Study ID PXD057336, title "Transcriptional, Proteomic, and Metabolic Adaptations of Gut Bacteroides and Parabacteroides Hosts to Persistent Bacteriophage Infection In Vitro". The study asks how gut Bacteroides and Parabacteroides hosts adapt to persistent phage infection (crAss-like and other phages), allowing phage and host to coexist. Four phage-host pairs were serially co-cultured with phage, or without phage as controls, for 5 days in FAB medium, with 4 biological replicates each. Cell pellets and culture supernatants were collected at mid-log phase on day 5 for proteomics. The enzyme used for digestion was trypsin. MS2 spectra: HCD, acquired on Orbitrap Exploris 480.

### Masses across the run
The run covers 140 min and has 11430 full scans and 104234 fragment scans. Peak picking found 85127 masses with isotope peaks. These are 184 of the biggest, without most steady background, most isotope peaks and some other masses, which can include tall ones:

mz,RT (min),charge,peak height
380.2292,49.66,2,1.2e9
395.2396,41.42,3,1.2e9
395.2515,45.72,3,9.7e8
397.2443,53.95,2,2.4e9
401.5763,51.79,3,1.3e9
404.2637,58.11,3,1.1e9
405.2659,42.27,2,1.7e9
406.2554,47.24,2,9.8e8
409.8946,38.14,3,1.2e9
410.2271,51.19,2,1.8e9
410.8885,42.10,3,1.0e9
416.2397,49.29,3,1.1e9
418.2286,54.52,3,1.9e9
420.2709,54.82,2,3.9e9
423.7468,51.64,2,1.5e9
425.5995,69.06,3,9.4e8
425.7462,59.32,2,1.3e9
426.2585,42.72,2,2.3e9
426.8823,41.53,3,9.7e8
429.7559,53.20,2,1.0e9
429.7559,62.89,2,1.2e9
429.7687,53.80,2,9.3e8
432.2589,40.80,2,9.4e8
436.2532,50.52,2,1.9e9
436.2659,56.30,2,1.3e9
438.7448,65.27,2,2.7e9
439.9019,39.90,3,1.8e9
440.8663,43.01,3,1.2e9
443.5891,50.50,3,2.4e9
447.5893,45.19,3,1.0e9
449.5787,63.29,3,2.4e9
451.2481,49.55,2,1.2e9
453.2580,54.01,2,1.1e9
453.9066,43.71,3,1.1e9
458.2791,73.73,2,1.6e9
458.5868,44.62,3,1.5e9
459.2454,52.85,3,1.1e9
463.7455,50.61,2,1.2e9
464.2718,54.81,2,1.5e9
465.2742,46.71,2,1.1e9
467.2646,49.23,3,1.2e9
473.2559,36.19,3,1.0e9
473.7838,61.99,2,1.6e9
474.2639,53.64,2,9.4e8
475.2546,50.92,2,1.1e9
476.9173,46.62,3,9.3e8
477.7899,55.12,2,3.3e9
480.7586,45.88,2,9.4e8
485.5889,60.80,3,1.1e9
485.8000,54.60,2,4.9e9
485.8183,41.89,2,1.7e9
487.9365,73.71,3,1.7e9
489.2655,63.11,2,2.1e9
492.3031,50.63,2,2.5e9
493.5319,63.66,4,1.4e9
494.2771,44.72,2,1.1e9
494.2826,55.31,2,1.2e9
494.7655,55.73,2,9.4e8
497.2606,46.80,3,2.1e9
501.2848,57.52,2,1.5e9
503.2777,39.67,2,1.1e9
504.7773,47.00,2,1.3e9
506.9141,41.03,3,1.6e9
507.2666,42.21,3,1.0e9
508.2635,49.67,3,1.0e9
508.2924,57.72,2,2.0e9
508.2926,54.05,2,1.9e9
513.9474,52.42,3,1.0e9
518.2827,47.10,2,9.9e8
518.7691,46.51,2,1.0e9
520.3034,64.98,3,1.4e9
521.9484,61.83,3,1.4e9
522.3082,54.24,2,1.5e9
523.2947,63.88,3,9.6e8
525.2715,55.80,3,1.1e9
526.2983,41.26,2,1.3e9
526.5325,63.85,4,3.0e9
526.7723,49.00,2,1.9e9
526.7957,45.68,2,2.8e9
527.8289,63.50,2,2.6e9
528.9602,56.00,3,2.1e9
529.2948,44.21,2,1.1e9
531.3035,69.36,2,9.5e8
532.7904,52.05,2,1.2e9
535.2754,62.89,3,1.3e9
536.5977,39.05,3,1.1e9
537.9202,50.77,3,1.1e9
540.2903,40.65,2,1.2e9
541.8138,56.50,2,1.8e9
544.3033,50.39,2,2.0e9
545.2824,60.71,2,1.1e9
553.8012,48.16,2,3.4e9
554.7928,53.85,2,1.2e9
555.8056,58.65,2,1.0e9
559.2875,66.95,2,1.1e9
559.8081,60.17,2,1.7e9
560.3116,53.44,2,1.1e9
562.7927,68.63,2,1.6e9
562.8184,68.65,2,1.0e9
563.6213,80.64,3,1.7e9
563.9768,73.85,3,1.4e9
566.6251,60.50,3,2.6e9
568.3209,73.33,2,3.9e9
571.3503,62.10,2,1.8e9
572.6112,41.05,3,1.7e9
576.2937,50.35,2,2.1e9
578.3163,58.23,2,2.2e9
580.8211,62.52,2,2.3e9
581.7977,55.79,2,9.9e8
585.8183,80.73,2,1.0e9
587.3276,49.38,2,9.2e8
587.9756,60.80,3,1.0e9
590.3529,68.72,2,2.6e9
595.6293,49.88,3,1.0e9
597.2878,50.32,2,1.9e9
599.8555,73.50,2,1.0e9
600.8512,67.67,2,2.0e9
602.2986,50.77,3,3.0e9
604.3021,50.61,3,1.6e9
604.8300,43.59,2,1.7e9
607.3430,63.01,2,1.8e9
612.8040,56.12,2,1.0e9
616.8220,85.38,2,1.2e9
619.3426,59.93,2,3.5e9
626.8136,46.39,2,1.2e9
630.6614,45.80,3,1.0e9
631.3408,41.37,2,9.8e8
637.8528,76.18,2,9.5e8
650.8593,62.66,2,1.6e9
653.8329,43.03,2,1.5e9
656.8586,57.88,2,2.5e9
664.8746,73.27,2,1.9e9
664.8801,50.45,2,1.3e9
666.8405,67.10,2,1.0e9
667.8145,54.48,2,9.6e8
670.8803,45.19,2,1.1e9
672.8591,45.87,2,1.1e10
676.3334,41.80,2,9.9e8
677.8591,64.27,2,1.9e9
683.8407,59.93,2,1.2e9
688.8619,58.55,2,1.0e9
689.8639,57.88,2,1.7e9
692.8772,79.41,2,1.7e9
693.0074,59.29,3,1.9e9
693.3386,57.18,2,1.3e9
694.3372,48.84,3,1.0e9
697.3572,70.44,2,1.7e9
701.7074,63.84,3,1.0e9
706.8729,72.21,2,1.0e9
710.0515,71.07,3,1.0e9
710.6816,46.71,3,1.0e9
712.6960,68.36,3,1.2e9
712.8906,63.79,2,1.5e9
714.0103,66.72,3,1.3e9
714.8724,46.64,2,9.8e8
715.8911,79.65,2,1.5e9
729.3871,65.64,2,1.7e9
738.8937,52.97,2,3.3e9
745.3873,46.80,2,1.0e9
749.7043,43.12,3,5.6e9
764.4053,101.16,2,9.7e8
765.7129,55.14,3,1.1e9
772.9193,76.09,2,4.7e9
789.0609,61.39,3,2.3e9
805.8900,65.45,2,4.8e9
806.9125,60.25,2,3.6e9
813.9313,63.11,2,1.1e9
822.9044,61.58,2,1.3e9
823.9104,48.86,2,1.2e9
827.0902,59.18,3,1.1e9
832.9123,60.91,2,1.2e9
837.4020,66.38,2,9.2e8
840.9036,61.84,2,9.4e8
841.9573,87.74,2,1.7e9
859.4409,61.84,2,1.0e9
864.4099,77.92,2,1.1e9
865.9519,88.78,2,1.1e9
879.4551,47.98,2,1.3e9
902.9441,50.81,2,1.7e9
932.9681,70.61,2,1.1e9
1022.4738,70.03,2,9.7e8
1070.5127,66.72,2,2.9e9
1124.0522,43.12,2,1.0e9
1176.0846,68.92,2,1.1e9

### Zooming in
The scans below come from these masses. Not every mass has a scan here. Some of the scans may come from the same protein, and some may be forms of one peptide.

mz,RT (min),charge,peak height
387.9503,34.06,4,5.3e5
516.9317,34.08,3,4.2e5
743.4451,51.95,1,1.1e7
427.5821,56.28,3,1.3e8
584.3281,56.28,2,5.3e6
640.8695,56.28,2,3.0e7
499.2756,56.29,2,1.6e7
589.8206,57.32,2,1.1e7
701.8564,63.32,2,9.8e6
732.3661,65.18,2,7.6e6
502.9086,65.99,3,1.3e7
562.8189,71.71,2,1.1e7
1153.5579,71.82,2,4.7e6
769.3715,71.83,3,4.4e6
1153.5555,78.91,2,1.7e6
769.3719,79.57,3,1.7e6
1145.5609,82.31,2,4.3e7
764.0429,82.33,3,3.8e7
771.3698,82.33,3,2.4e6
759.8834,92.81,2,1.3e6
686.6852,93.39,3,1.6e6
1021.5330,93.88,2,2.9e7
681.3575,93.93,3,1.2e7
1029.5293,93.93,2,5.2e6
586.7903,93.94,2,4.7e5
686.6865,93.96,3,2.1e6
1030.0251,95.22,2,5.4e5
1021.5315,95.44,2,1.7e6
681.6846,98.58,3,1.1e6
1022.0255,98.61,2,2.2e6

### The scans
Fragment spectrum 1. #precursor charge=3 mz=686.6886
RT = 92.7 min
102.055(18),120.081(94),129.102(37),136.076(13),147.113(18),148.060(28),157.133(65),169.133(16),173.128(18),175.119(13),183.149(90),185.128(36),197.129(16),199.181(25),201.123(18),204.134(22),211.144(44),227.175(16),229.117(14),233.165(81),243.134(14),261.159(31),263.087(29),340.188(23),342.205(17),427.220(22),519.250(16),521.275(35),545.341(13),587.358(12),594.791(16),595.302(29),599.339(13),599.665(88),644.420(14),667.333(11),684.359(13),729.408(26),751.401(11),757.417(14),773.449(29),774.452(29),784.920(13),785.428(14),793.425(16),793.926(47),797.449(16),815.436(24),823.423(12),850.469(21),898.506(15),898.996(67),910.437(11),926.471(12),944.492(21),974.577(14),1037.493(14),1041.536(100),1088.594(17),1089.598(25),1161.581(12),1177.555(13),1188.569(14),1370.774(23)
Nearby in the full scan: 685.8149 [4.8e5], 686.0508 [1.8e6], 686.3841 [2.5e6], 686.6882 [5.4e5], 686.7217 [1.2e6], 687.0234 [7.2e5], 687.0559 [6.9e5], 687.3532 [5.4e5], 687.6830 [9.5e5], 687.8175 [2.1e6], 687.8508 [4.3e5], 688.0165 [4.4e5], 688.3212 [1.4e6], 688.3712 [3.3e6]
Candidate peptides:
1) AIIDSSLGIM[+15.9949]PENNGEIIR 99%
Source protein: Ribosome-recycling factor (frr, A0A6N2VAX6, Bacteroides intestinalis)
Annotated peaks: {"y1 +R": 175.119, "y5": 587.358, "y7 +NN": 815.436, "y8 +E": 944.492, "y9 +P": 1041.536, "y9^2": 521.275, "y10 +M[+15.9949]": 1188.569, "y10^2": 594.791, "y15^2": 823.423, "b2 +AI": 185.128, "b8": 757.417, "y6-NH3": 684.359, "y8-H2O": 926.471, "a2": 157.133, "internal IID": 342.205, "imm. E": 102.055}

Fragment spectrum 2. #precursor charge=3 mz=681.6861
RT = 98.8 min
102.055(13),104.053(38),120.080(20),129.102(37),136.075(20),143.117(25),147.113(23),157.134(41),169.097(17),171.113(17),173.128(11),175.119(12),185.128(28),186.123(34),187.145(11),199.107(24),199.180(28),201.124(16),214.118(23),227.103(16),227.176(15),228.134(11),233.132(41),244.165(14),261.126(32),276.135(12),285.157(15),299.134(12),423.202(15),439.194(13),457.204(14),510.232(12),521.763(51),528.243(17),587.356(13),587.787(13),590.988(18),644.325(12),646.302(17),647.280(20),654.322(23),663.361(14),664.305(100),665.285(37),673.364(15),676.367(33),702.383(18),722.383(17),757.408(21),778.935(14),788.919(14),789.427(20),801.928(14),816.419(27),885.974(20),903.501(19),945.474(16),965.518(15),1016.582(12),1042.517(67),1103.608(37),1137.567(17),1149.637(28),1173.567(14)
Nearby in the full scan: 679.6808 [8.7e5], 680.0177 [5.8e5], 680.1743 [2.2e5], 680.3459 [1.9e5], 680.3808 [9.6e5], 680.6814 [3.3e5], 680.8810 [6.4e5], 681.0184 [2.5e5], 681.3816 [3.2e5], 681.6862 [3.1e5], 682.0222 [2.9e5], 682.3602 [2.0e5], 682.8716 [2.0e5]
Compared with scan 1, this peptide measures about 15.01 Da lighter. Recurring here: that scan's b2, b8, y1 and y5. Moved by the same mass: scan 1's y10 to 1173.567.
Candidate peptides:
1) AIIDSSLGIMPENN[+0.9840]GEIIR 98%
Source protein: Ribosome-recycling factor (frr, A0A6N2VAX6, Bacteroides intestinalis)
Annotated peaks: {"y1 +R": 175.119, "y5": 587.356, "y6 +N[+0.9840]": 702.383, "y7 +N": 816.419, "y8 +E": 945.474, "y9 +P": 1042.517, "y9^2": 521.763, "y10 +M": 1173.567, "b2 +AI": 185.128, "b8": 757.408, "a2": 157.134, "imm. E": 102.055, "imm. M": 104.053}

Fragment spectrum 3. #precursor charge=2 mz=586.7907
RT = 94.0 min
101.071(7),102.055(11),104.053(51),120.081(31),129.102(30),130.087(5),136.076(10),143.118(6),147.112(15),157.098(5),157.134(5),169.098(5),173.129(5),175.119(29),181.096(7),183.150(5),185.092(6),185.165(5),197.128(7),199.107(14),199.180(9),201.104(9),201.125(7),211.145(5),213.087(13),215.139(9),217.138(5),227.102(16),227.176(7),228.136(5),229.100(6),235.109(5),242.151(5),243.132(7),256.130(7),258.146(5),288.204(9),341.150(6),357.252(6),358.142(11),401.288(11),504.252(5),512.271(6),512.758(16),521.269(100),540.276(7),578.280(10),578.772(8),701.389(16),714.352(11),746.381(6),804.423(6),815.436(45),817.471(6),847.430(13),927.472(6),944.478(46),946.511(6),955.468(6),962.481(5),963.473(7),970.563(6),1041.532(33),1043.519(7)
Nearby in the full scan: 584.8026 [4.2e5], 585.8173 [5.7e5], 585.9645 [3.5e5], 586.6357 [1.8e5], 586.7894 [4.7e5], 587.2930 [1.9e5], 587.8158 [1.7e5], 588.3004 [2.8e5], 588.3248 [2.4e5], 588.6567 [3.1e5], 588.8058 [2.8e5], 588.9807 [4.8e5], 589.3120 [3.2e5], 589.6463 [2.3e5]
Against scan 1, the neutral mass is about 885.48 Da lighter. Shared peaks include scan 1's y1, y7, y8, y9 and y9^2.
Candidate peptides:
1) MPENNGEIIR 99%
Source protein: Ribosome-recycling factor (frr, A0A6N2VAX6, Bacteroides intestinalis)
Annotated peaks: {"y1 +R": 175.119, "y2 +I": 288.204, "y3 +I": 401.288, "y6 +NGE": 701.389, "y7 +N": 815.436, "y8 +E": 944.478, "y9 +P": 1041.532, "y9^2": 521.269, "b2 +MP": 229.100, "b3 +E": 358.142, "y9-NH3^2": 512.758, "a2": 201.104, "p-NH3^2": 578.280, "internal PE-CO": 199.107, "internal II-CO": 199.180, "internal EI-CO": 215.139, "internal PE": 227.102, "internal II": 227.176, "internal EI": 243.132, "imm. E": 102.055, "imm. M": 104.053}

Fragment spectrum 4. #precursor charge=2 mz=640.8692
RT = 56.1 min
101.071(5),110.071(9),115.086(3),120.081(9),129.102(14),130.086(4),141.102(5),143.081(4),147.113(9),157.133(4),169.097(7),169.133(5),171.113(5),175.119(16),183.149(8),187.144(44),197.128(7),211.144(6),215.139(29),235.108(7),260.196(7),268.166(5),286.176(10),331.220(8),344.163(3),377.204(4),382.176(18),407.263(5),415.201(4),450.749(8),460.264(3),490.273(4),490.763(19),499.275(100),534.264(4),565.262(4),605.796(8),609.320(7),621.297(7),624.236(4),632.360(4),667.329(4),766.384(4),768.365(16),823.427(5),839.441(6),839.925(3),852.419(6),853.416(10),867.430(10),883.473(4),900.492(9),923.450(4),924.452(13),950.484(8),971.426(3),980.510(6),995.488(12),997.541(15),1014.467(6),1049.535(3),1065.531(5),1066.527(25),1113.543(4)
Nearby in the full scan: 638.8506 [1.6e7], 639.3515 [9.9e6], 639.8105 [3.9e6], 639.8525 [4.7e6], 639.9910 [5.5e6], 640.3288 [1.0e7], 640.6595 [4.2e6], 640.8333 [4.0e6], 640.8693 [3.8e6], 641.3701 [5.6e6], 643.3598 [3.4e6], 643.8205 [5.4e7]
Candidate peptides:
1) IGIPPLTEERR 95%
Source protein: Ribosome-recycling factor (frr, A0A6N2VAX6, Bacteroides intestinalis)
Annotated peaks: {"y1 +R": 175.119, "y2 +R": 331.220, "y3 +E": 460.264, "y7": 900.492, "y7^2": 450.749, "y8 +P": 997.541, "y8^2": 499.275, "b2 +IG": 171.113, "y8-NH3": 980.510, "y8-H2O^2": 490.273, "y8-NH3^2": 490.763, "p-NH3^2": 632.360, "internal PPLTEE": 667.329}
Likely also present: APVM[+15.9949]VFSGTNSR (2+), giving b2 169.097, b3 268.166, b4 415.201, y5 534.264, y6 621.297, y7 768.365, y8 867.430, y9 1014.467

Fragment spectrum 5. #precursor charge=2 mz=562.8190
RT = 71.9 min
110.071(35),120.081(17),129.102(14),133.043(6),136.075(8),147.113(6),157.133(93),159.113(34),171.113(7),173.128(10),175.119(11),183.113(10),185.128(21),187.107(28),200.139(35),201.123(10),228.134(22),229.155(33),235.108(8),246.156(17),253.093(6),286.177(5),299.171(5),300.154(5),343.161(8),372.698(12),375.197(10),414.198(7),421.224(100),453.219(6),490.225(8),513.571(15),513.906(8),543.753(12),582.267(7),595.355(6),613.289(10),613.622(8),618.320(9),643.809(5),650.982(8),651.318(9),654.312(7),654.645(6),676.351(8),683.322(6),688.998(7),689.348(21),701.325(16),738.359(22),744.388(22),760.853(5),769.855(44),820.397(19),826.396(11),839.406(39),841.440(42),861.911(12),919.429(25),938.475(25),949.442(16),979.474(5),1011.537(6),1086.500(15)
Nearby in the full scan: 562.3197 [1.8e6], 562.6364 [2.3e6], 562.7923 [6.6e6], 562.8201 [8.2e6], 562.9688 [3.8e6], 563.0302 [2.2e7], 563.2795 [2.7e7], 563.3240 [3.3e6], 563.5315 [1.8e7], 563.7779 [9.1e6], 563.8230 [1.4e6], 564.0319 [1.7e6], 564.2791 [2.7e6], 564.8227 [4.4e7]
Relative to scan 4, this peptide measures about 156.10 Da lighter. Shared peaks include scan 4's b2 and y1. Moved by the same mass, divided by the ion's charge: scan 4's y7 to 744.388 (y6 here), y7^2 to 372.698 (y6^2 here), y8 to 841.440 (y7 here), y8^2 to 421.224 (y7^2 here).
Candidate peptides:
1) IGIPPLTEER 95%
Source protein: Ribosome-recycling factor (frr, A0A6N2VAX6, Bacteroides intestinalis)
Annotated peaks: {"y1 +R": 175.119, "y6": 744.388, "y6^2": 372.698, "y7 +P": 841.440, "y7^2": 421.224, "y9 +GI": 1011.537, "b2 +IG": 171.113}
Likely also present: ALNLDAIHDTVHEMAKDEAR (4+), giving b2 185.128, y2 246.156, b3 299.171, y3 375.197, y4 490.225, y5 618.320, y7 820.397, y8 949.442, y9 1086.500

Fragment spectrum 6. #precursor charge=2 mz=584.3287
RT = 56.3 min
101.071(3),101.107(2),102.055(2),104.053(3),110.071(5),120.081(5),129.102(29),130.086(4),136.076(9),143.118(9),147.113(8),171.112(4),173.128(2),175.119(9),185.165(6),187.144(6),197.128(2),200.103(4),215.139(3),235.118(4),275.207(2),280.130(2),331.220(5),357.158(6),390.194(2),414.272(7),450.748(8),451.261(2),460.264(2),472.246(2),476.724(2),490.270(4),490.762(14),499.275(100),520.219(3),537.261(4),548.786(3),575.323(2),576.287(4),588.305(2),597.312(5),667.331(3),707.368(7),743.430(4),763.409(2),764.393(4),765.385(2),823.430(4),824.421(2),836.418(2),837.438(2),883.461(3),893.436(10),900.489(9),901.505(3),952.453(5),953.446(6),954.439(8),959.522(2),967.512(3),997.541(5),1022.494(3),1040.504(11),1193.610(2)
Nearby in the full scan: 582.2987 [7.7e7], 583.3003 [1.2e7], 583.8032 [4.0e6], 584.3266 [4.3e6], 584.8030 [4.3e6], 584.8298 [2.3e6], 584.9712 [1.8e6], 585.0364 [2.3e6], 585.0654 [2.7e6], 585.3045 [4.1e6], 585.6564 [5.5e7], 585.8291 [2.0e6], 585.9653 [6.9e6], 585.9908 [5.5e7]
Against scan 4, the neutral mass is about 113.08 Da lighter. The two peak together, so the shorter may have broken off the longer in the ion source. Shared peaks include that scan's y1, y2, y3, y7, y7^2, y8 and y8^2.
Candidate peptides:
1) GIPPLTEERR 98%
Source protein: Ribosome-recycling factor (frr, A0A6N2VAX6, Bacteroides intestinalis)
Annotated peaks: {"y1 +R": 175.119, "y2 +R": 331.220, "y3 +E": 460.264, "y7": 900.489, "y7^2": 450.748, "y8 +P": 997.541, "y8^2": 499.275, "b2 +GI": 171.112, "b8": 837.438, "y7-NH3": 883.461, "y8-H2O^2": 490.270, "y8-NH3^2": 490.762, "a2": 143.118, "p-H2O^2": 575.323, "internal LT-CO": 187.144, "internal LT-H2O": 197.128, "internal LT": 215.139, "internal PPLTEE": 667.331, "imm. E": 102.055}

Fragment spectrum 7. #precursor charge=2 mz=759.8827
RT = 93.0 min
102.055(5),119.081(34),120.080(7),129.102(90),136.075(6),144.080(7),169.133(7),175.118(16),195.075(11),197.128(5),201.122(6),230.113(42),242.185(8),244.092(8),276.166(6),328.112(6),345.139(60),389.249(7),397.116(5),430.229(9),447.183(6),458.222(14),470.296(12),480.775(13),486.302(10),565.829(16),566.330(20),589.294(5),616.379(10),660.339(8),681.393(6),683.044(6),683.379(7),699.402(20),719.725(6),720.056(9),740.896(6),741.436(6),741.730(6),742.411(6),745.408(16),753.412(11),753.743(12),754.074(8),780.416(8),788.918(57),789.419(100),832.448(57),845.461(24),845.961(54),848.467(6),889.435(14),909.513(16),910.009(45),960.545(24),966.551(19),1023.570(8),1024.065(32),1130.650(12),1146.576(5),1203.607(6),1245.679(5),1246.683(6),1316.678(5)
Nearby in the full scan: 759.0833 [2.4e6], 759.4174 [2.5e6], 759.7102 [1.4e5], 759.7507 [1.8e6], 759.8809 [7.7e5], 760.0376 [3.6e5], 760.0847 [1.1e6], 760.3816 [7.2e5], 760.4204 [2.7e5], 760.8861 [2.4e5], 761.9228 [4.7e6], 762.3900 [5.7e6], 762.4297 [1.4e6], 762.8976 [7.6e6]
Candidate peptides: none found
Part of the spectrum fits: TQDIKLPSFDGLKSENIITR (3+), giving y1 175.118, b2 230.113, y2 276.166, b3 345.139, y3 389.249, b4 458.222, y5 616.379, b6 699.402, y7 832.448, y8 960.545, y10 1130.650, y11 1245.679

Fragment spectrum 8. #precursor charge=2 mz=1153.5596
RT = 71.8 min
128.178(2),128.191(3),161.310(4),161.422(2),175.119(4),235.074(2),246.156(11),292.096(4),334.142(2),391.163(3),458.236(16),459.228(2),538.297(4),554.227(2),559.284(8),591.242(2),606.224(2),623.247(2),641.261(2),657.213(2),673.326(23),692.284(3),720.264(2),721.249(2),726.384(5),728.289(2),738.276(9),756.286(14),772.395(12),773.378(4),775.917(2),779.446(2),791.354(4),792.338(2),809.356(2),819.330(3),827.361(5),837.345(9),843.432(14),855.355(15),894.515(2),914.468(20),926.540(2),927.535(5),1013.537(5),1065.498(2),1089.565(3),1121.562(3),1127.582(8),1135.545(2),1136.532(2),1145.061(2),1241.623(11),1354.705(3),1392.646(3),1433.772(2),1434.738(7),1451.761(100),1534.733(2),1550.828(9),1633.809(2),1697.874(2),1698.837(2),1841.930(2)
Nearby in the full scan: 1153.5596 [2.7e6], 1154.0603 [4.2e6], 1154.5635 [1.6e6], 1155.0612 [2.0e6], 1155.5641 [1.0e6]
Candidate peptides:
1) VDSYGSM[+15.9949]VPINNVAAVNTPDAR 99%
Source protein: a variant or close relative of Ribosome-recycling factor (frr, A0A6N2VAX6, Bacteroides intestinalis)
Annotated peaks: {"y1 +R": 175.119, "y2 +A": 246.156, "y4 +PD": 458.236, "y5 +T": 559.284, "y6 +N": 673.326, "y7 +V": 772.395, "y8 +A": 843.432, "y9 +A": 914.468, "y10 +V": 1013.537, "y11 +N": 1127.582, "y12 +N": 1241.623, "y13 +I": 1354.705, "y14 +P": 1451.761, "y14^2": 726.384, "y15 +V": 1550.828, "y15^2": 775.917, "y16 +M[+15.9949]": 1697.874, "y18 +GS": 1841.930, "b7": 756.286, "b8 +V": 855.355, "b10 +PI": 1065.498, "b13 +NNV": 1392.646, "b15 +AA": 1534.733, "y14-NH3": 1434.738, "b6-H2O": 591.242, "b7-CH4SO": 692.284, "b7-H2O": 738.276, "b8-CH4SO": 791.354, "b8-H2O": 837.345, "a7": 728.289, "a8": 827.361, "p-CH4SO^2": 1121.562, "internal SM[+15.9949]": 235.074, "internal GSM[+15.9949]": 292.096, "internal SM[+15.9949]V": 334.142, "internal GSM[+15.9949]V": 391.163, "internal PINNV": 538.297}

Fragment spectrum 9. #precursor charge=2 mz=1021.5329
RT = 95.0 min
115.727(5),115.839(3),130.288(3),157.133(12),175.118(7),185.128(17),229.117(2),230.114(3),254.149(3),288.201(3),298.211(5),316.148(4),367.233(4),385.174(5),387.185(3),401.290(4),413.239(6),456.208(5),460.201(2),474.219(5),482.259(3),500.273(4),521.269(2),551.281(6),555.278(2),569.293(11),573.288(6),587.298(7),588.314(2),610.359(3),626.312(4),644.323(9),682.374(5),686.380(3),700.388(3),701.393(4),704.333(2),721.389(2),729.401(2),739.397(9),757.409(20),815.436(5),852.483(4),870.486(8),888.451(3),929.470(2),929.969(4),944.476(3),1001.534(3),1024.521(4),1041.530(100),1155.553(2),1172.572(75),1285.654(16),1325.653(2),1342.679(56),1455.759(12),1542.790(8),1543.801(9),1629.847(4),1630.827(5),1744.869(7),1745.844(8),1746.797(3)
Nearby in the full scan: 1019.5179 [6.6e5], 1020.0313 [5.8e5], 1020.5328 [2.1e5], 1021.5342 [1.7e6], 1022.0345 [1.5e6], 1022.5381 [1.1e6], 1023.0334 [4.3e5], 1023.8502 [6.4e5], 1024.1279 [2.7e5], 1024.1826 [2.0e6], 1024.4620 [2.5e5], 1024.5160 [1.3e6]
Compared with scan 2, this peptide measures about 0.99 Da lighter. Recurring here: that scan's b2, b8 and y1. Moved by the same mass, divided by the ion's charge: that scan's y6 to 701.393, y7 to 815.436, y8 to 944.476, y9 to 1041.530, y9^2 to 521.269.
Candidate peptides:
1) AIIDSSLGIMPENNGEIIR 99%
Source protein: Ribosome-recycling factor (frr, A0A6N2VAX6, Bacteroides intestinalis)
Annotated peaks: {"y1 +R": 175.118, "y2 +I": 288.201, "y3 +I": 401.290, "y6 +NGE": 701.393, "y7 +N": 815.436, "y8 +E": 944.476, "y9 +P": 1041.530, "y9^2": 521.269, "y10 +M": 1172.572, "y11 +I": 1285.654, "y12 +G": 1342.679, "y13 +L": 1455.759, "y14 +S": 1542.790, "y17^2 +IDS": 929.470, "b2 +AI": 185.128, "b3 +I": 298.211, "b4 +D": 413.239, "b5 +S": 500.273, "b6 +S": 587.298, "b7 +L": 700.388, "b8 +G": 757.409, "b9 +I": 870.486, "b10 +M": 1001.534, "y10-NH3": 1155.553, "y12-NH3": 1325.653, "b5-H2O": 482.259, "b6-H2O": 569.293, "b7-H2O": 682.374, "b8-H2O": 739.397, "b9-H2O": 852.483, "a2": 157.133, "internal ID": 229.117, "internal IDS": 316.148, "y17^2 iso1": 929.969, "y14 iso1": 1543.801}

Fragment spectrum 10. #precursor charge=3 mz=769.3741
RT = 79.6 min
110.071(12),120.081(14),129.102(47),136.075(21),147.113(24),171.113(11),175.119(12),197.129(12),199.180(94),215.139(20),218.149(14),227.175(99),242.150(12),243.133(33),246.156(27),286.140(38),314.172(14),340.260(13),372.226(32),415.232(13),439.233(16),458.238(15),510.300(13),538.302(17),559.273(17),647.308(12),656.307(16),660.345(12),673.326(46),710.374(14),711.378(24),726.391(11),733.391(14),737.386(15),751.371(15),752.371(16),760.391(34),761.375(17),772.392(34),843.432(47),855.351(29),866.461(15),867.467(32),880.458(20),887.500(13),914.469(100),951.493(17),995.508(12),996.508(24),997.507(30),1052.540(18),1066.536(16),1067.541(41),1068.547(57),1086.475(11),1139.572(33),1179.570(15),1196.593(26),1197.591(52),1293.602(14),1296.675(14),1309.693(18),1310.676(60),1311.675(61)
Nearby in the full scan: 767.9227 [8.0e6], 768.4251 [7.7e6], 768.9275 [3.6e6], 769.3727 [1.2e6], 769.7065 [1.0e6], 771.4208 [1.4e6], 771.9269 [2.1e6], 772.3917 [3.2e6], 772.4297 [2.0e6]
The same neutral mass as scan 8, in a different charge state, but 8 min later. Shared peaks include that scan's y2, y4, y5, y6, y7, y8, y9 and y14^2.
Candidate peptides:
1) VDSYGSM[+15.9949]VPINNVAAVNTPDAR 90%
Source protein: a variant or close relative of Ribosome-recycling factor (frr, A0A6N2VAX6, Bacteroides intestinalis)
Annotated peaks: {"y1 +R": 175.119, "y2 +A": 246.156, "y4 +PD": 458.238, "y5 +T": 559.273, "y6 +N": 673.326, "y7 +V": 772.392, "y8 +A": 843.432, "y9 +A": 914.469, "y14^2": 726.391, "b8": 855.351, "b12": 1293.602, "y6-NH3": 656.307, "y10-H2O": 995.508, "y10-NH3": 996.508, "internal VAA": 242.150, "internal PINN": 439.233, "internal PINNV": 538.302, "imm. Y": 136.075}
Likely also present: IIIEAEGVSYEIAK (2+), giving y1 147.113, y2 218.149, b2 227.175, b3 340.260, y6 710.374, y8 866.461, y10 1066.536

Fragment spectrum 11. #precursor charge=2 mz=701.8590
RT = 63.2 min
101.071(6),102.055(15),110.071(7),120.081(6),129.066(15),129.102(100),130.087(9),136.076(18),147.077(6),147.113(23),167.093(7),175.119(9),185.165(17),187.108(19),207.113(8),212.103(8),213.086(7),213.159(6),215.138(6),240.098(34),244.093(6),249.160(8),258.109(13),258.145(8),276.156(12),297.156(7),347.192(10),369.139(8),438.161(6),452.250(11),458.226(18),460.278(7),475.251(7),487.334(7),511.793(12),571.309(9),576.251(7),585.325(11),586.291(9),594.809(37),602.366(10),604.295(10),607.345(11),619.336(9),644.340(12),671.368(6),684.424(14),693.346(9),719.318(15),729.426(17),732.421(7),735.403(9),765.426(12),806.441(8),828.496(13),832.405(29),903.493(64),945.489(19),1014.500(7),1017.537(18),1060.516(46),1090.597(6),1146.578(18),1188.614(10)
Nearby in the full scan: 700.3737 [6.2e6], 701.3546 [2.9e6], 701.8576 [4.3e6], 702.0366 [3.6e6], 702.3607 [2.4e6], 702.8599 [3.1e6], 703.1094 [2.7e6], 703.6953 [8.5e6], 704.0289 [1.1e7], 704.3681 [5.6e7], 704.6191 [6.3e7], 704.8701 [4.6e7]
Candidate peptides:
1) DVKDILDEAQEK 99%
Source protein: Ribosome-recycling factor (frr, A0A6N2VAX6, Bacteroides intestinalis)
Annotated peaks: {"y1 +K": 147.113, "y2 +E": 276.156, "y4 +AQ": 475.251, "y5 +E": 604.295, "y6 +D": 719.318, "y7 +L": 832.405, "y8 +I": 945.489, "y9 +D": 1060.516, "y10 +K": 1188.614, "y10^2": 594.809, "y11^2 +V": 644.340, "b4": 458.226, "b5 +I": 571.309, "y1-H2O": 129.102, "y1-NH3": 130.087, "y2-H2O": 258.145, "a2": 187.108, "p-NH3^2": 693.346, "imm. Q": 101.071, "imm. E": 102.055}
Likely also present: EQENPAQFLAEK (2+), giving b2 258.109, y3 347.192, y4 460.278, y5 607.345, y6 735.403, y7 806.441, y8 903.493, y9 1017.537, y10 1146.578

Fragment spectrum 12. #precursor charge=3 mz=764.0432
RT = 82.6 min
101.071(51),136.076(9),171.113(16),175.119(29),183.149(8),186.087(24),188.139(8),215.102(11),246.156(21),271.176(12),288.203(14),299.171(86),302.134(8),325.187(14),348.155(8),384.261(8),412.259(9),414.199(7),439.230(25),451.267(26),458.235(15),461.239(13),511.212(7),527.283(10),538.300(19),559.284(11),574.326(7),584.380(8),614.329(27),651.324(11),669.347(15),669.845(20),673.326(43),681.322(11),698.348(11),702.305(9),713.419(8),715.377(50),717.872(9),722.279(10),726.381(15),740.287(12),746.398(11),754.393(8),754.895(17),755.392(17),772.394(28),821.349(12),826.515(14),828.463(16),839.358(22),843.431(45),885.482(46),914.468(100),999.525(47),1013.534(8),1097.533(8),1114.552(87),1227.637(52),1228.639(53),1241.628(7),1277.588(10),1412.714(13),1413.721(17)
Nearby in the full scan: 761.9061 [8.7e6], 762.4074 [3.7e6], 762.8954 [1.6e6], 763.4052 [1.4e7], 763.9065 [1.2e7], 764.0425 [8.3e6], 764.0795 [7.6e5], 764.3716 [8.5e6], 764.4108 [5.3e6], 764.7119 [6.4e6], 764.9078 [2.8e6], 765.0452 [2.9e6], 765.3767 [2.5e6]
Relative to scan 10, the neutral mass is about 15.99 Da lighter. Recurring here: scan 10's y2, y4, y5, y6, y7, y8, y9 and y14^2. Moved by the same mass: that scan's b8 to 839.358, b12 to 1277.588.
Candidate peptides:
1) VDSYGSMVPINNVAAVNTPDAR 99%
Source protein: a variant or close relative of Ribosome-recycling factor (frr, A0A6N2VAX6, Bacteroides intestinalis)
Annotated peaks: {"y1 +R": 175.119, "y2 +A": 246.156, "y4 +PD": 458.235, "y5 +T": 559.284, "y6 +N": 673.326, "y7 +V": 772.394, "y8 +A": 843.431, "y9 +A": 914.468, "y10 +V": 1013.534, "y12 +NN": 1241.628, "y14^2 +PI": 726.381, "b2 +VD": 215.102, "b3 +S": 302.134, "b7": 740.287, "b8 +V": 839.358, "b12": 1277.588, "y13-NH3^2": 669.347, "y14-NH3^2": 717.872, "b7-H2O": 722.279, "b8-H2O": 821.349, "internal PIN": 325.187, "internal PINN": 439.230, "internal PINNV": 538.300, "imm. Y": 136.076, "y13-NH3^2 iso1": 669.845}
Likely also present: IGQLDNGLTYYIR (2+), giving b2 171.113, y2 288.203, b3 299.171, y3 451.267, b5 527.283, y4 614.329, b7 698.348, y5 715.377, y6 828.463, y7 885.482, y8 999.525, y9 1114.552, y10 1227.637, y12 1412.714

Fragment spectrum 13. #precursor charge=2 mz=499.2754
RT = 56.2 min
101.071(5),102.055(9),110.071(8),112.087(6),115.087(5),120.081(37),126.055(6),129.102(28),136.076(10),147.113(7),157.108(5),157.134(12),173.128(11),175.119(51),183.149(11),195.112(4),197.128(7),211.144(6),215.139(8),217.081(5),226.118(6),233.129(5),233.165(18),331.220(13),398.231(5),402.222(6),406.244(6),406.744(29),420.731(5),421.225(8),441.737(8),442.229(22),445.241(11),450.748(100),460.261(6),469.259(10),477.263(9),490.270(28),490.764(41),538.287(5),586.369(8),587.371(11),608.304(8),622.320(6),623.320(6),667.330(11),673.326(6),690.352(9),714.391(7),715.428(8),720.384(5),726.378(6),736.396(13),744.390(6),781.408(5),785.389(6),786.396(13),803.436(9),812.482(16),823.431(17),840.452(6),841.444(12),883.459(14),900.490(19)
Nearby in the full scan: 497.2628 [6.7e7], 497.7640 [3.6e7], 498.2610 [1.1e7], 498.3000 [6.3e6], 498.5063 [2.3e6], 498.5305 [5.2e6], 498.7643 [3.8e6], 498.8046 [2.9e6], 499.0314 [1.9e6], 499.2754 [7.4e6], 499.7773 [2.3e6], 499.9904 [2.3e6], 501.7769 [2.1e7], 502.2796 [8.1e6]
Against scan 6, the neutral mass is about 170.11 Da lighter. The two peak together, so the shorter may have broken off the longer in the ion source. Recurring here: scan 6's y1, y2, y3, y7 and y7^2. Shifted by that mass: scan 6's b8 to 667.330 (b6 here).
Candidate peptides:
1) PPLTEERR 99%
Source protein: Ribosome-recycling factor (frr, A0A6N2VAX6, Bacteroides intestinalis)
Annotated peaks: {"y1 +R": 175.119, "y2 +R": 331.220, "y3 +E": 460.261, "y5 +TE": 690.352, "y6 +L": 803.436, "y6^2": 402.222, "y7 +P": 900.490, "y7^2": 450.748, "b2 +PP": 195.112, "b5 +LTE": 538.287, "b6 +E": 667.330, "b7 +R": 823.431, "y1-H2O": 157.108, "y5-NH3": 673.326, "y7-NH3": 883.459, "p-H2O^2": 490.270, "p-NH3^2": 490.764, "internal PL-CO": 183.149, "internal LT-H2O": 197.128, "internal PL": 211.144, "internal LT": 215.139, "internal PLTEER": 726.378, "imm. E": 102.055, "imm. R-NH3": 112.087}

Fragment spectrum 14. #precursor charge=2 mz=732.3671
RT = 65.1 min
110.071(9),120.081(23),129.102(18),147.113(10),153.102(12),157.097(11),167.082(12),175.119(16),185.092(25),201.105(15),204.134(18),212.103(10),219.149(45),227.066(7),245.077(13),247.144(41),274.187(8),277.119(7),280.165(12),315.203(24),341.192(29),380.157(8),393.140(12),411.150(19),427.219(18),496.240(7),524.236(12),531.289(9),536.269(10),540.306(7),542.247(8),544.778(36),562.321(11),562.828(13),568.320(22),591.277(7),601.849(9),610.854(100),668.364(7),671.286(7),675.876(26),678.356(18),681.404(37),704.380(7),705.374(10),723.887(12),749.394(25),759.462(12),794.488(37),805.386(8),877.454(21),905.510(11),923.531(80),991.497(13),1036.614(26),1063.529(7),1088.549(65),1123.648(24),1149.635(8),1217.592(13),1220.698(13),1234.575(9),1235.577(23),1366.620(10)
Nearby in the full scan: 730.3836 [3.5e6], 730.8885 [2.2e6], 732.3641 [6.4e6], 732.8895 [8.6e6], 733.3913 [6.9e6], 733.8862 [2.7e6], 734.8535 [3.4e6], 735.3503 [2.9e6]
Candidate peptides:
1) VFEPNGAAFQEVR 99%
Source protein: ABC transporter permease (DWZ95_04740, A0A415NDB3, Bacteroides intestinalis)
Annotated peaks: {"y1 +R": 175.119, "y2 +V": 274.187, "y4 +QE": 531.289, "y5 +F": 678.356, "y6 +A": 749.394, "y8 +GA": 877.454, "y9 +N": 991.497, "y10 +P": 1088.549, "y10^2": 544.778, "y11 +E": 1217.592, "b2 +VF": 247.144, "y10-NH3^2": 536.269, "a2": 219.149, "imm. F": 120.081}

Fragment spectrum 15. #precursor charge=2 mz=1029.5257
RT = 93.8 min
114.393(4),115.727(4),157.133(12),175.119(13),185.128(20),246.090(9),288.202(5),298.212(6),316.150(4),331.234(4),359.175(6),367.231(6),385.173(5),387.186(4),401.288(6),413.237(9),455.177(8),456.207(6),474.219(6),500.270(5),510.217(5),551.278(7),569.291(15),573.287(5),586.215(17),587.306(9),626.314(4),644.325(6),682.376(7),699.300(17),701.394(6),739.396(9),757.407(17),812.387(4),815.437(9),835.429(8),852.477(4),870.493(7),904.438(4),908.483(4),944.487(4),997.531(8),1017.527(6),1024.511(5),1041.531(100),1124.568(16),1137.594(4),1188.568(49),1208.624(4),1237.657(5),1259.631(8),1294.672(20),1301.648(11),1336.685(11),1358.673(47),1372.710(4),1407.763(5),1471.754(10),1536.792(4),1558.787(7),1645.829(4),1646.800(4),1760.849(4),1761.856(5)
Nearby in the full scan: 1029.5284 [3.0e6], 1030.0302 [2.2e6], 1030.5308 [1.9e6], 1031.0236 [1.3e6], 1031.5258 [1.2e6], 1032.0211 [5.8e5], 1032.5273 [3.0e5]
The same neutral mass as scan 1, in a different charge state. Shared peaks include that scan's b2, b8, y1, y7, y8, y9 and y10.
Candidate peptides:
1) AIIDSSLGIM[+15.9949]PENNGEIIR 99%
Source protein: Ribosome-recycling factor (frr, A0A6N2VAX6, Bacteroides intestinalis)
Annotated peaks: {"y1 +R": 175.119, "y2 +I": 288.202, "y3 +I": 401.288, "y6 +NGE": 701.394, "y7 +N": 815.437, "y8 +E": 944.487, "y9 +P": 1041.531, "y10 +M[+15.9949]": 1188.568, "y11 +I": 1301.648, "y12 +G": 1358.673, "y13 +L": 1471.754, "y14 +S": 1558.787, "y15 +S": 1645.829, "y16 +D": 1760.849, "b2 +AI": 185.128, "b3 +I": 298.212, "b4 +D": 413.237, "b5 +S": 500.270, "b6 +S": 587.306, "b8 +LG": 757.407, "b9 +I": 870.493, "b10 +M[+15.9949]": 1017.527, "y9-NH3": 1024.511, "y10-CH4SO": 1124.568, "y11-CH4SO": 1237.657, "y12-CH4SO": 1294.672, "y13-CH4SO": 1407.763, "b6-H2O": 569.291, "b7-H2O": 682.376, "b8-H2O": 739.396, "b9-H2O": 852.477, "a2": 157.133, "p-CH4SO^2": 997.531, "internal IDS": 316.150, "y16 iso1": 1761.856}

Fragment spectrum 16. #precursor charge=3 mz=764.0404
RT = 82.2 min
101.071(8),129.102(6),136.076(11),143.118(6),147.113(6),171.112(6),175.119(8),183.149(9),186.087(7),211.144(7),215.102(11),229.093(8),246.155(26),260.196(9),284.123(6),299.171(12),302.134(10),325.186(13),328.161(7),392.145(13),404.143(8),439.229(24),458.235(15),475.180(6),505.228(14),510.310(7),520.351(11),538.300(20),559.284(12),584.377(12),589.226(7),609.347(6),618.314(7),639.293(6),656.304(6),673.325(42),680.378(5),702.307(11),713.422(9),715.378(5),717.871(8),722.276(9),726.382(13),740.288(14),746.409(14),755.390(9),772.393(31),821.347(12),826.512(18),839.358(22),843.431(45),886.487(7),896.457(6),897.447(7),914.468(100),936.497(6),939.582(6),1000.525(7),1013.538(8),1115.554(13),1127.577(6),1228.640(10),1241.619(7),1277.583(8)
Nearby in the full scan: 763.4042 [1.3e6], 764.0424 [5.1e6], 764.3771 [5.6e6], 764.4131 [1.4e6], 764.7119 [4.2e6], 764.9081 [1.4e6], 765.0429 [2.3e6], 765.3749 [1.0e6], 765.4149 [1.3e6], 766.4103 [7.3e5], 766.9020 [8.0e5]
Same precursor as scan 12 and at about the same time. Recurring here: scan 12's y5, y6, y7, y8, y9, y10, y12 and y14^2.
Candidate peptides:
1) VDSYGSMVPINNVAAVNTPDAR 99%
Source protein: a variant or close relative of Ribosome-recycling factor (frr, A0A6N2VAX6, Bacteroides intestinalis)
Annotated peaks: {"y1 +R": 175.119, "y2 +A": 246.155, "y4 +PD": 458.235, "y5 +T": 559.284, "y6 +N": 673.325, "y7 +V": 772.393, "y8 +A": 843.431, "y9 +A": 914.468, "y10 +V": 1013.538, "y11 +N": 1127.577, "y12 +N": 1241.619, "y14^2 +PI": 726.382, "b2 +VD": 215.102, "b3 +S": 302.134, "b7": 740.288, "b8 +V": 839.358, "b12": 1277.583, "y6-NH3": 656.304, "y6-H2O^2": 328.161, "y9-H2O": 896.457, "y9-NH3": 897.447, "y14-NH3^2": 717.871, "b3-H2O": 284.123, "b7-H2O": 722.276, "b8-H2O": 821.347, "internal VA-CO": 143.118, "internal VA": 171.112, "internal PI-CO": 183.149, "internal PI": 211.144, "internal NN": 229.093, "internal PIN": 325.186, "internal PINN": 439.229, "internal PINNV": 538.300, "imm. Y": 136.076}

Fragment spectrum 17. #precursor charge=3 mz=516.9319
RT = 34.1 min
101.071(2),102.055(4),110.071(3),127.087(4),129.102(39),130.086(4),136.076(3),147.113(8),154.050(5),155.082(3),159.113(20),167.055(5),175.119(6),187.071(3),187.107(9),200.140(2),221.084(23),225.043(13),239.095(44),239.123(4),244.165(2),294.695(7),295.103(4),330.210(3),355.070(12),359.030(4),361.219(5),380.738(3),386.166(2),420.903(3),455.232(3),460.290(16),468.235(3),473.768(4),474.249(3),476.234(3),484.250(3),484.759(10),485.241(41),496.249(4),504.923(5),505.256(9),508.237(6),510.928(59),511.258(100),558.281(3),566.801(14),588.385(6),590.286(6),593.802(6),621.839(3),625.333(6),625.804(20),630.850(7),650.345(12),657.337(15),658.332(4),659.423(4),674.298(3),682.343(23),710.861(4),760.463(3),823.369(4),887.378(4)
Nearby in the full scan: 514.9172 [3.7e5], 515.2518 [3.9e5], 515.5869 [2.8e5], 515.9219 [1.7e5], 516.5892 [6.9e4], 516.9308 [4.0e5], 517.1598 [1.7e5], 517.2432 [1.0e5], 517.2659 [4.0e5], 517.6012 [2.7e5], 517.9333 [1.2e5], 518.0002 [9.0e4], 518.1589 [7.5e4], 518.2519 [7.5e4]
Candidate peptides:
1) QC[+57.0215]KGEGETAKVSVR 99%
Source protein: Ribosome-recycling factor (frr, A0A6N2VAX6, Bacteroides intestinalis)
Annotated peaks: {"y1 +R": 175.119, "y3 +SV": 361.219, "y4 +V": 460.290, "y5 +K": 588.385, "y5^2": 294.695, "y6 +A": 659.423, "y6^2": 330.210, "y7 +T": 760.463, "y7^2": 380.738, "y9^2 +GE": 473.768, "y11^2 +GE": 566.801, "y12^2 +K": 630.850, "y12^3": 420.903, "y13^2 +C[+57.0215]": 710.861, "y13^3": 474.249, "y11-NH3^2": 558.281, "y12-H2O^2": 621.839, "a1": 101.071, "p-H2O^3": 510.928, "p-NH3^3": 511.258, "imm. E": 102.055}

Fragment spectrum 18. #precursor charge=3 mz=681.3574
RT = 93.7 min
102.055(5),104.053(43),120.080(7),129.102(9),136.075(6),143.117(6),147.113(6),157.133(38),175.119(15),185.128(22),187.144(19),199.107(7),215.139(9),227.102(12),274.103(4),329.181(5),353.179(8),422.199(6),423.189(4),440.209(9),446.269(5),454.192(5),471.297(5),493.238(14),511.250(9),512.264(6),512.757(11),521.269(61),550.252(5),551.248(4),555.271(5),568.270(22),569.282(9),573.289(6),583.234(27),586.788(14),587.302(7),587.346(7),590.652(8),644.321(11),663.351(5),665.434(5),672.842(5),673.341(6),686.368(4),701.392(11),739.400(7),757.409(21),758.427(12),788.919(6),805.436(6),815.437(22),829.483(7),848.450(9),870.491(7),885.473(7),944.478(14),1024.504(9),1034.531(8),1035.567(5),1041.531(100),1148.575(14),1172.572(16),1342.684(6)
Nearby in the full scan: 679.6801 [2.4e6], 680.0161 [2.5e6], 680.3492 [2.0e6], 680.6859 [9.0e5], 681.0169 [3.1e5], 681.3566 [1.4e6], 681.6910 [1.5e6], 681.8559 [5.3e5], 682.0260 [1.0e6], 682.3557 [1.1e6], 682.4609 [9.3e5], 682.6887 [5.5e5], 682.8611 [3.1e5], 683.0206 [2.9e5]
The same neutral mass as scan 9, at another charge. Recurring here: scan 9's y1, y6, y7, y8, y9, y9^2, y10 and y12.
Candidate peptides:
1) AIIDSSLGIMPENNGEIIR 99%
Source protein: Ribosome-recycling factor (frr, A0A6N2VAX6, Bacteroides intestinalis)
Annotated peaks: {"y1 +R": 175.119, "y5": 587.346, "y6 +N": 701.392, "y7 +N": 815.437, "y8 +E": 944.478, "y9 +P": 1041.531, "y9^2": 521.269, "y10 +M": 1172.572, "y10^2": 586.788, "y12 +GI": 1342.684, "b2 +AI": 185.128, "b6": 587.302, "b8 +LG": 757.409, "b9 +I": 870.491, "y9-NH3": 1024.504, "y9-H2O^2": 512.264, "y9-NH3^2": 512.757, "b8-H2O": 739.400, "a2": 157.133, "internal PE-CO": 199.107, "internal PE": 227.102, "imm. E": 102.055, "imm. M": 104.053}
Likely also present: TLNWDLFTGPAK (2+), giving y1 147.113, b2 215.139, b3 329.181, y8 848.450, y9 1034.531, y10 1148.575

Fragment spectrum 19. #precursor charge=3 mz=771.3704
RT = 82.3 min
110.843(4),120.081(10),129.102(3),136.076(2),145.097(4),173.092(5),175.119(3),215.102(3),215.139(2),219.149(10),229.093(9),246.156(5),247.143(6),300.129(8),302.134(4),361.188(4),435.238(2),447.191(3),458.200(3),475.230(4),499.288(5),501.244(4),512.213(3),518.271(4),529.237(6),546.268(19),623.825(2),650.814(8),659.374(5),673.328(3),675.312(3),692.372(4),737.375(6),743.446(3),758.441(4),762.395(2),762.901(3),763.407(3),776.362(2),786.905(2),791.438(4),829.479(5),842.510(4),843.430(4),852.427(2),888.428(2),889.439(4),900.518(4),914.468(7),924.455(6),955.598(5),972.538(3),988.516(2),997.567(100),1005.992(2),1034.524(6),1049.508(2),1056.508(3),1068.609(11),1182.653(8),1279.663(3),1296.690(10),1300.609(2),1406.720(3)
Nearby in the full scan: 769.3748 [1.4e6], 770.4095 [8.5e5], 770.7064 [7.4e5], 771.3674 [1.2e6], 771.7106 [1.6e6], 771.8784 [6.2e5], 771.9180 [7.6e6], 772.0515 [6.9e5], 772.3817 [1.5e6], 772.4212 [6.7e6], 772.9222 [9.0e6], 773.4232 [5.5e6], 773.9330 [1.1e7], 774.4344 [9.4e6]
Candidate peptides: not identified

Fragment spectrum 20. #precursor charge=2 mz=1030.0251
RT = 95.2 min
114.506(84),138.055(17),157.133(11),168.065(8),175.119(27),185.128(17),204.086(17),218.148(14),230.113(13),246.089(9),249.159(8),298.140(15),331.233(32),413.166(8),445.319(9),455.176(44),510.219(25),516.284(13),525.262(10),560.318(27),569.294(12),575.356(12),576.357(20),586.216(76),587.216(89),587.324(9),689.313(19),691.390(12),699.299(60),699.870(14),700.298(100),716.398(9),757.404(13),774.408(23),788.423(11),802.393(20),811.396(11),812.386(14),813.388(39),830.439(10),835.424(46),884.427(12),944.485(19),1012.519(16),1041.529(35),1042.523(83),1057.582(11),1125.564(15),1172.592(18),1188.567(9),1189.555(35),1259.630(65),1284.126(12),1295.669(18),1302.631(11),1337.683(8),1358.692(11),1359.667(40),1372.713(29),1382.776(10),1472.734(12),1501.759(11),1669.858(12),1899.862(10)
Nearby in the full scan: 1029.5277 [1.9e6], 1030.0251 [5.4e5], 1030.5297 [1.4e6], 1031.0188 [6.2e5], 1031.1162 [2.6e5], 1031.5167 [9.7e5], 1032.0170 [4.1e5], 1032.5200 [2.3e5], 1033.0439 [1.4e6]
Relative to scan 1, this peptide measures about 0.99 Da heavier. Recurring here: that scan's b2, b8 and y1. Shifted by that mass: scan 1's y9 to 1042.523, y10 to 1189.555.
Candidate peptides:
1) AIIDSSLGIM[+15.9949]PENN[+0.9840]GEIIR 70%
2) AIIDSSLGIM[+15.9949]PEN[+0.9840]NGEIIR 15%
Same sequence; the site is what is uncertain.
Source protein: Ribosome-recycling factor (frr, A0A6N2VAX6, Bacteroides intestinalis)
Annotated peaks for the first candidate: {"y1 +R": 175.119, "y9": 1042.523, "y10 +M[+15.9949]": 1189.555, "y11 +I": 1302.631, "y12 +G": 1359.667, "y13 +L": 1472.734, "b2 +AI": 185.128, "b8": 757.404, "b6-H2O": 569.294, "a2": 157.133}

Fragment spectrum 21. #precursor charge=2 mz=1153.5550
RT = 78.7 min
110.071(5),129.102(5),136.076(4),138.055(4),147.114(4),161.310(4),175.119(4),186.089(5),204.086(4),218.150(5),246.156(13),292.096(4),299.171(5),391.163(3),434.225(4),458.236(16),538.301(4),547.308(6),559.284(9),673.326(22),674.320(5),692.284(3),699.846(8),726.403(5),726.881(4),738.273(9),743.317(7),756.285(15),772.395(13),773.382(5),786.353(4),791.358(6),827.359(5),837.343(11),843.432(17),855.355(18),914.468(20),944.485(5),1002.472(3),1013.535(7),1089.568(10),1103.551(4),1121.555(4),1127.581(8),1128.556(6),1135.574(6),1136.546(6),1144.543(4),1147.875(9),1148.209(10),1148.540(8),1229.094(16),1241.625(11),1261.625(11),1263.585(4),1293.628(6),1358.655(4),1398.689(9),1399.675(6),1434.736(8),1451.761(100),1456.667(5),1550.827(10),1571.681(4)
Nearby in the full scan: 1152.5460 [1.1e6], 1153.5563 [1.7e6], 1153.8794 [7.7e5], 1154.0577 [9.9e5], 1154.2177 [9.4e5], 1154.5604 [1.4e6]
Same neutral mass as scan 10, at another charge. The peaks in common include that scan's y1, y2, y4, y5, y6, y7, y8 and y9.
Candidate peptides:
1) VDSYGSM[+15.9949]VPINNVAAVNTPDAR 99%
Source protein: a variant or close relative of Ribosome-recycling factor (frr, A0A6N2VAX6, Bacteroides intestinalis)
Annotated peaks: {"y1 +R": 175.119, "y2 +A": 246.156, "y4 +PD": 458.236, "y5 +T": 559.284, "y6 +N": 673.326, "y7 +V": 772.395, "y8 +A": 843.432, "y9 +A": 914.468, "y10 +V": 1013.535, "y11 +N": 1127.581, "y12 +N": 1241.625, "y14 +PI": 1451.761, "y15 +V": 1550.827, "b7": 756.285, "b8 +V": 855.355, "y14-NH3": 1434.736, "b7-CH4SO": 692.284, "b7-H2O": 738.273, "b8-CH4SO": 791.358, "b8-H2O": 837.343, "a8": 827.359, "p-CH4SO^2": 1121.555, "p-H2O^2": 1144.543, "internal GSM[+15.9949]": 292.096, "internal GSM[+15.9949]V": 391.163, "internal PINNV": 538.301, "imm. Y": 136.076}

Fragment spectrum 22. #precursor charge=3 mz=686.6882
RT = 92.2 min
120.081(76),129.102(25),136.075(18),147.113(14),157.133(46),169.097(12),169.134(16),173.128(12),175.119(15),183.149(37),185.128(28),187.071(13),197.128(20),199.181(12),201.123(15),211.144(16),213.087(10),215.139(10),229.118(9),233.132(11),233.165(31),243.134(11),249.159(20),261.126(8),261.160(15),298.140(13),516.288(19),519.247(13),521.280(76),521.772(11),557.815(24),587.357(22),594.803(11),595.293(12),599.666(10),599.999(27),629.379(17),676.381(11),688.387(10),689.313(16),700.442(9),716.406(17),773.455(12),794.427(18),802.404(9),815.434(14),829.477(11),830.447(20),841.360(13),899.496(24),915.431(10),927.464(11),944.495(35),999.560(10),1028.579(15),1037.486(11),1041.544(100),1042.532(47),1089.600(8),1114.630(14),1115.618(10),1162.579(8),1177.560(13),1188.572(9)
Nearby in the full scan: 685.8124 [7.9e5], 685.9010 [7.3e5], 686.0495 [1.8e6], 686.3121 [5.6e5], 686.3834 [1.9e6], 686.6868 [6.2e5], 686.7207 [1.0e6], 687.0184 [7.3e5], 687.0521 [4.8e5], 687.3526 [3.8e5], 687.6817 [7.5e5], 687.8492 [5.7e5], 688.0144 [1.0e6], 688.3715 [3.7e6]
The same precursor as scan 1. Shared peaks include scan 1's y1, y5, y7, y8, y9, y9^2, y10 and y10^2.
Candidate peptides:
1) AIIDSSLGIM[+15.9949]PENNGEIIR 90%
Source protein: Ribosome-recycling factor (frr, A0A6N2VAX6, Bacteroides intestinalis)
Annotated peaks: {"y1 +R": 175.119, "y5": 587.357, "y7 +NN": 815.434, "y8 +E": 944.495, "y9 +P": 1041.544, "y9^2": 521.280, "y10 +M[+15.9949]": 1188.572, "y10^2": 594.803, "b2 +AI": 185.128, "y8-NH3": 927.464, "a2": 157.133}

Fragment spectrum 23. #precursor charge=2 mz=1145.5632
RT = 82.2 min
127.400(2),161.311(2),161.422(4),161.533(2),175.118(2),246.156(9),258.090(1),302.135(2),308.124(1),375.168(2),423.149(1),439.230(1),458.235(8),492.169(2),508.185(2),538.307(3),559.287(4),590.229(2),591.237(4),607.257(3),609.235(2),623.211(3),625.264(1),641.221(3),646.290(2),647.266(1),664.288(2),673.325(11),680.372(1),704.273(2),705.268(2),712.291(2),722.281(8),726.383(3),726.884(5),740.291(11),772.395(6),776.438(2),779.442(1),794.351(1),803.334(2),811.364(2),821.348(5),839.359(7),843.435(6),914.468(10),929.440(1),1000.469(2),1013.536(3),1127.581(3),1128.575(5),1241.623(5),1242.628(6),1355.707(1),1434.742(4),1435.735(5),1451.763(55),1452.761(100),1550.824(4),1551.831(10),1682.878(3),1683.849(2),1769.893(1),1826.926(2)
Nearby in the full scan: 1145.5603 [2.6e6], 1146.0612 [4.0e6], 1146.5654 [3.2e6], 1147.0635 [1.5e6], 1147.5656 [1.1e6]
Same neutral mass as scan 12, at another charge and at about the same time. The peaks in common include that scan's y5, y6, y7, y8, y9, y10, y12 and y14^2.
Candidate peptides:
1) VDSYGSMVPINNVAAVNTPDAR 99%
Source protein: a variant or close relative of Ribosome-recycling factor (frr, A0A6N2VAX6, Bacteroides intestinalis)
Annotated peaks: {"y1 +R": 175.118, "y2 +A": 246.156, "y4 +PD": 458.235, "y5 +T": 559.287, "y6 +N": 673.325, "y7 +V": 772.395, "y8 +A": 843.435, "y9 +A": 914.468, "y10 +V": 1013.536, "y11 +N": 1127.581, "y12 +N": 1241.623, "y14 +PI": 1451.763, "y14^2": 726.383, "y15 +V": 1550.824, "b3 +VDS": 302.135, "b7": 740.291, "b8 +V": 839.359, "y14-NH3": 1434.742, "b6-H2O": 591.237, "b7-H2O": 722.281, "b8-H2O": 821.348, "a8": 811.364, "internal SYG": 308.124, "internal GSMV": 375.168, "internal DSYG": 423.149, "internal PINN": 439.230, "y14^2 iso1": 726.884, "y12 iso1": 1242.628, "y14-NH3 iso1": 1435.735}

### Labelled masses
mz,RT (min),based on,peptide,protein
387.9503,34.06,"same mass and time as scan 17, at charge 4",QC[+57.0215]KGEGETAKVSVR,frr
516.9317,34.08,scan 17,QC[+57.0215]KGEGETAKVSVR,frr
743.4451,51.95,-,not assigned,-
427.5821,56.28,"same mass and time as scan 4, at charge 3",IGIPPLTEERR,frr
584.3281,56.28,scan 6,GIPPLTEERR,frr
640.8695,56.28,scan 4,IGIPPLTEERR,frr
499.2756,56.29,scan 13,PPLTEERR,frr
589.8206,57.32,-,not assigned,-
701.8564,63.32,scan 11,DVKDILDEAQEK,frr
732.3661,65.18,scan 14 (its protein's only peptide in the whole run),VFEPNGAAFQEVR,ABC transporter permease (A0A415NDB3) (rests on one peptide)
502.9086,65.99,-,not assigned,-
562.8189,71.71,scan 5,IGIPPLTEER,frr
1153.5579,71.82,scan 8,VDSYGSM[+15.9949]VPINNVAAVNTPDAR,a variant or close relative of frr
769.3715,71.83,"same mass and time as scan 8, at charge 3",VDSYGSM[+15.9949]VPINNVAAVNTPDAR,a variant or close relative of frr
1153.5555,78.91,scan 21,VDSYGSM[+15.9949]VPINNVAAVNTPDAR,a variant or close relative of frr
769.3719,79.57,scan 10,VDSYGSM[+15.9949]VPINNVAAVNTPDAR,a variant or close relative of frr
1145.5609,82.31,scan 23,VDSYGSMVPINNVAAVNTPDAR,a variant or close relative of frr
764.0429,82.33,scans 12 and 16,VDSYGSMVPINNVAAVNTPDAR,a variant or close relative of frr
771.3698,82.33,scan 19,not assigned,-
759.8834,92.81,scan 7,not assigned,-
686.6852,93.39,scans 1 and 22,AIIDSSLGIM[+15.9949]PENNGEIIR,frr
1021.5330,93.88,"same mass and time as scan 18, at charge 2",AIIDSSLGIMPENNGEIIR,frr
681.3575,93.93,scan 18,AIIDSSLGIMPENNGEIIR,frr
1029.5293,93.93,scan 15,AIIDSSLGIM[+15.9949]PENNGEIIR,frr
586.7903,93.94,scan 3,MPENNGEIIR,frr
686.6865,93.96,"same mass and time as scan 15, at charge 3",AIIDSSLGIM[+15.9949]PENNGEIIR,frr
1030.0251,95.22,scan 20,AIIDSSLGIM[+15.9949]PENN[+0.9840]GEIIR (site uncertain),frr
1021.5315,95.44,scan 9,AIIDSSLGIMPENNGEIIR,frr
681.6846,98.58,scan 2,AIIDSSLGIMPENN[+0.9840]GEIIR,frr
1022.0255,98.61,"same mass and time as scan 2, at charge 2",AIIDSSLGIMPENN[+0.9840]GEIIR,frr

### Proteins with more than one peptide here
- Scans 1, 2, 3, 4, 5, 6, 8, 9, 10, 11, 12, 13, 15, 16, 17, 18, 20, 21, 22 and 23: 9 peptides of Ribosome-recycling factor (frr, A0A6N2VAX6, Bacteroides intestinalis) or of its close relatives.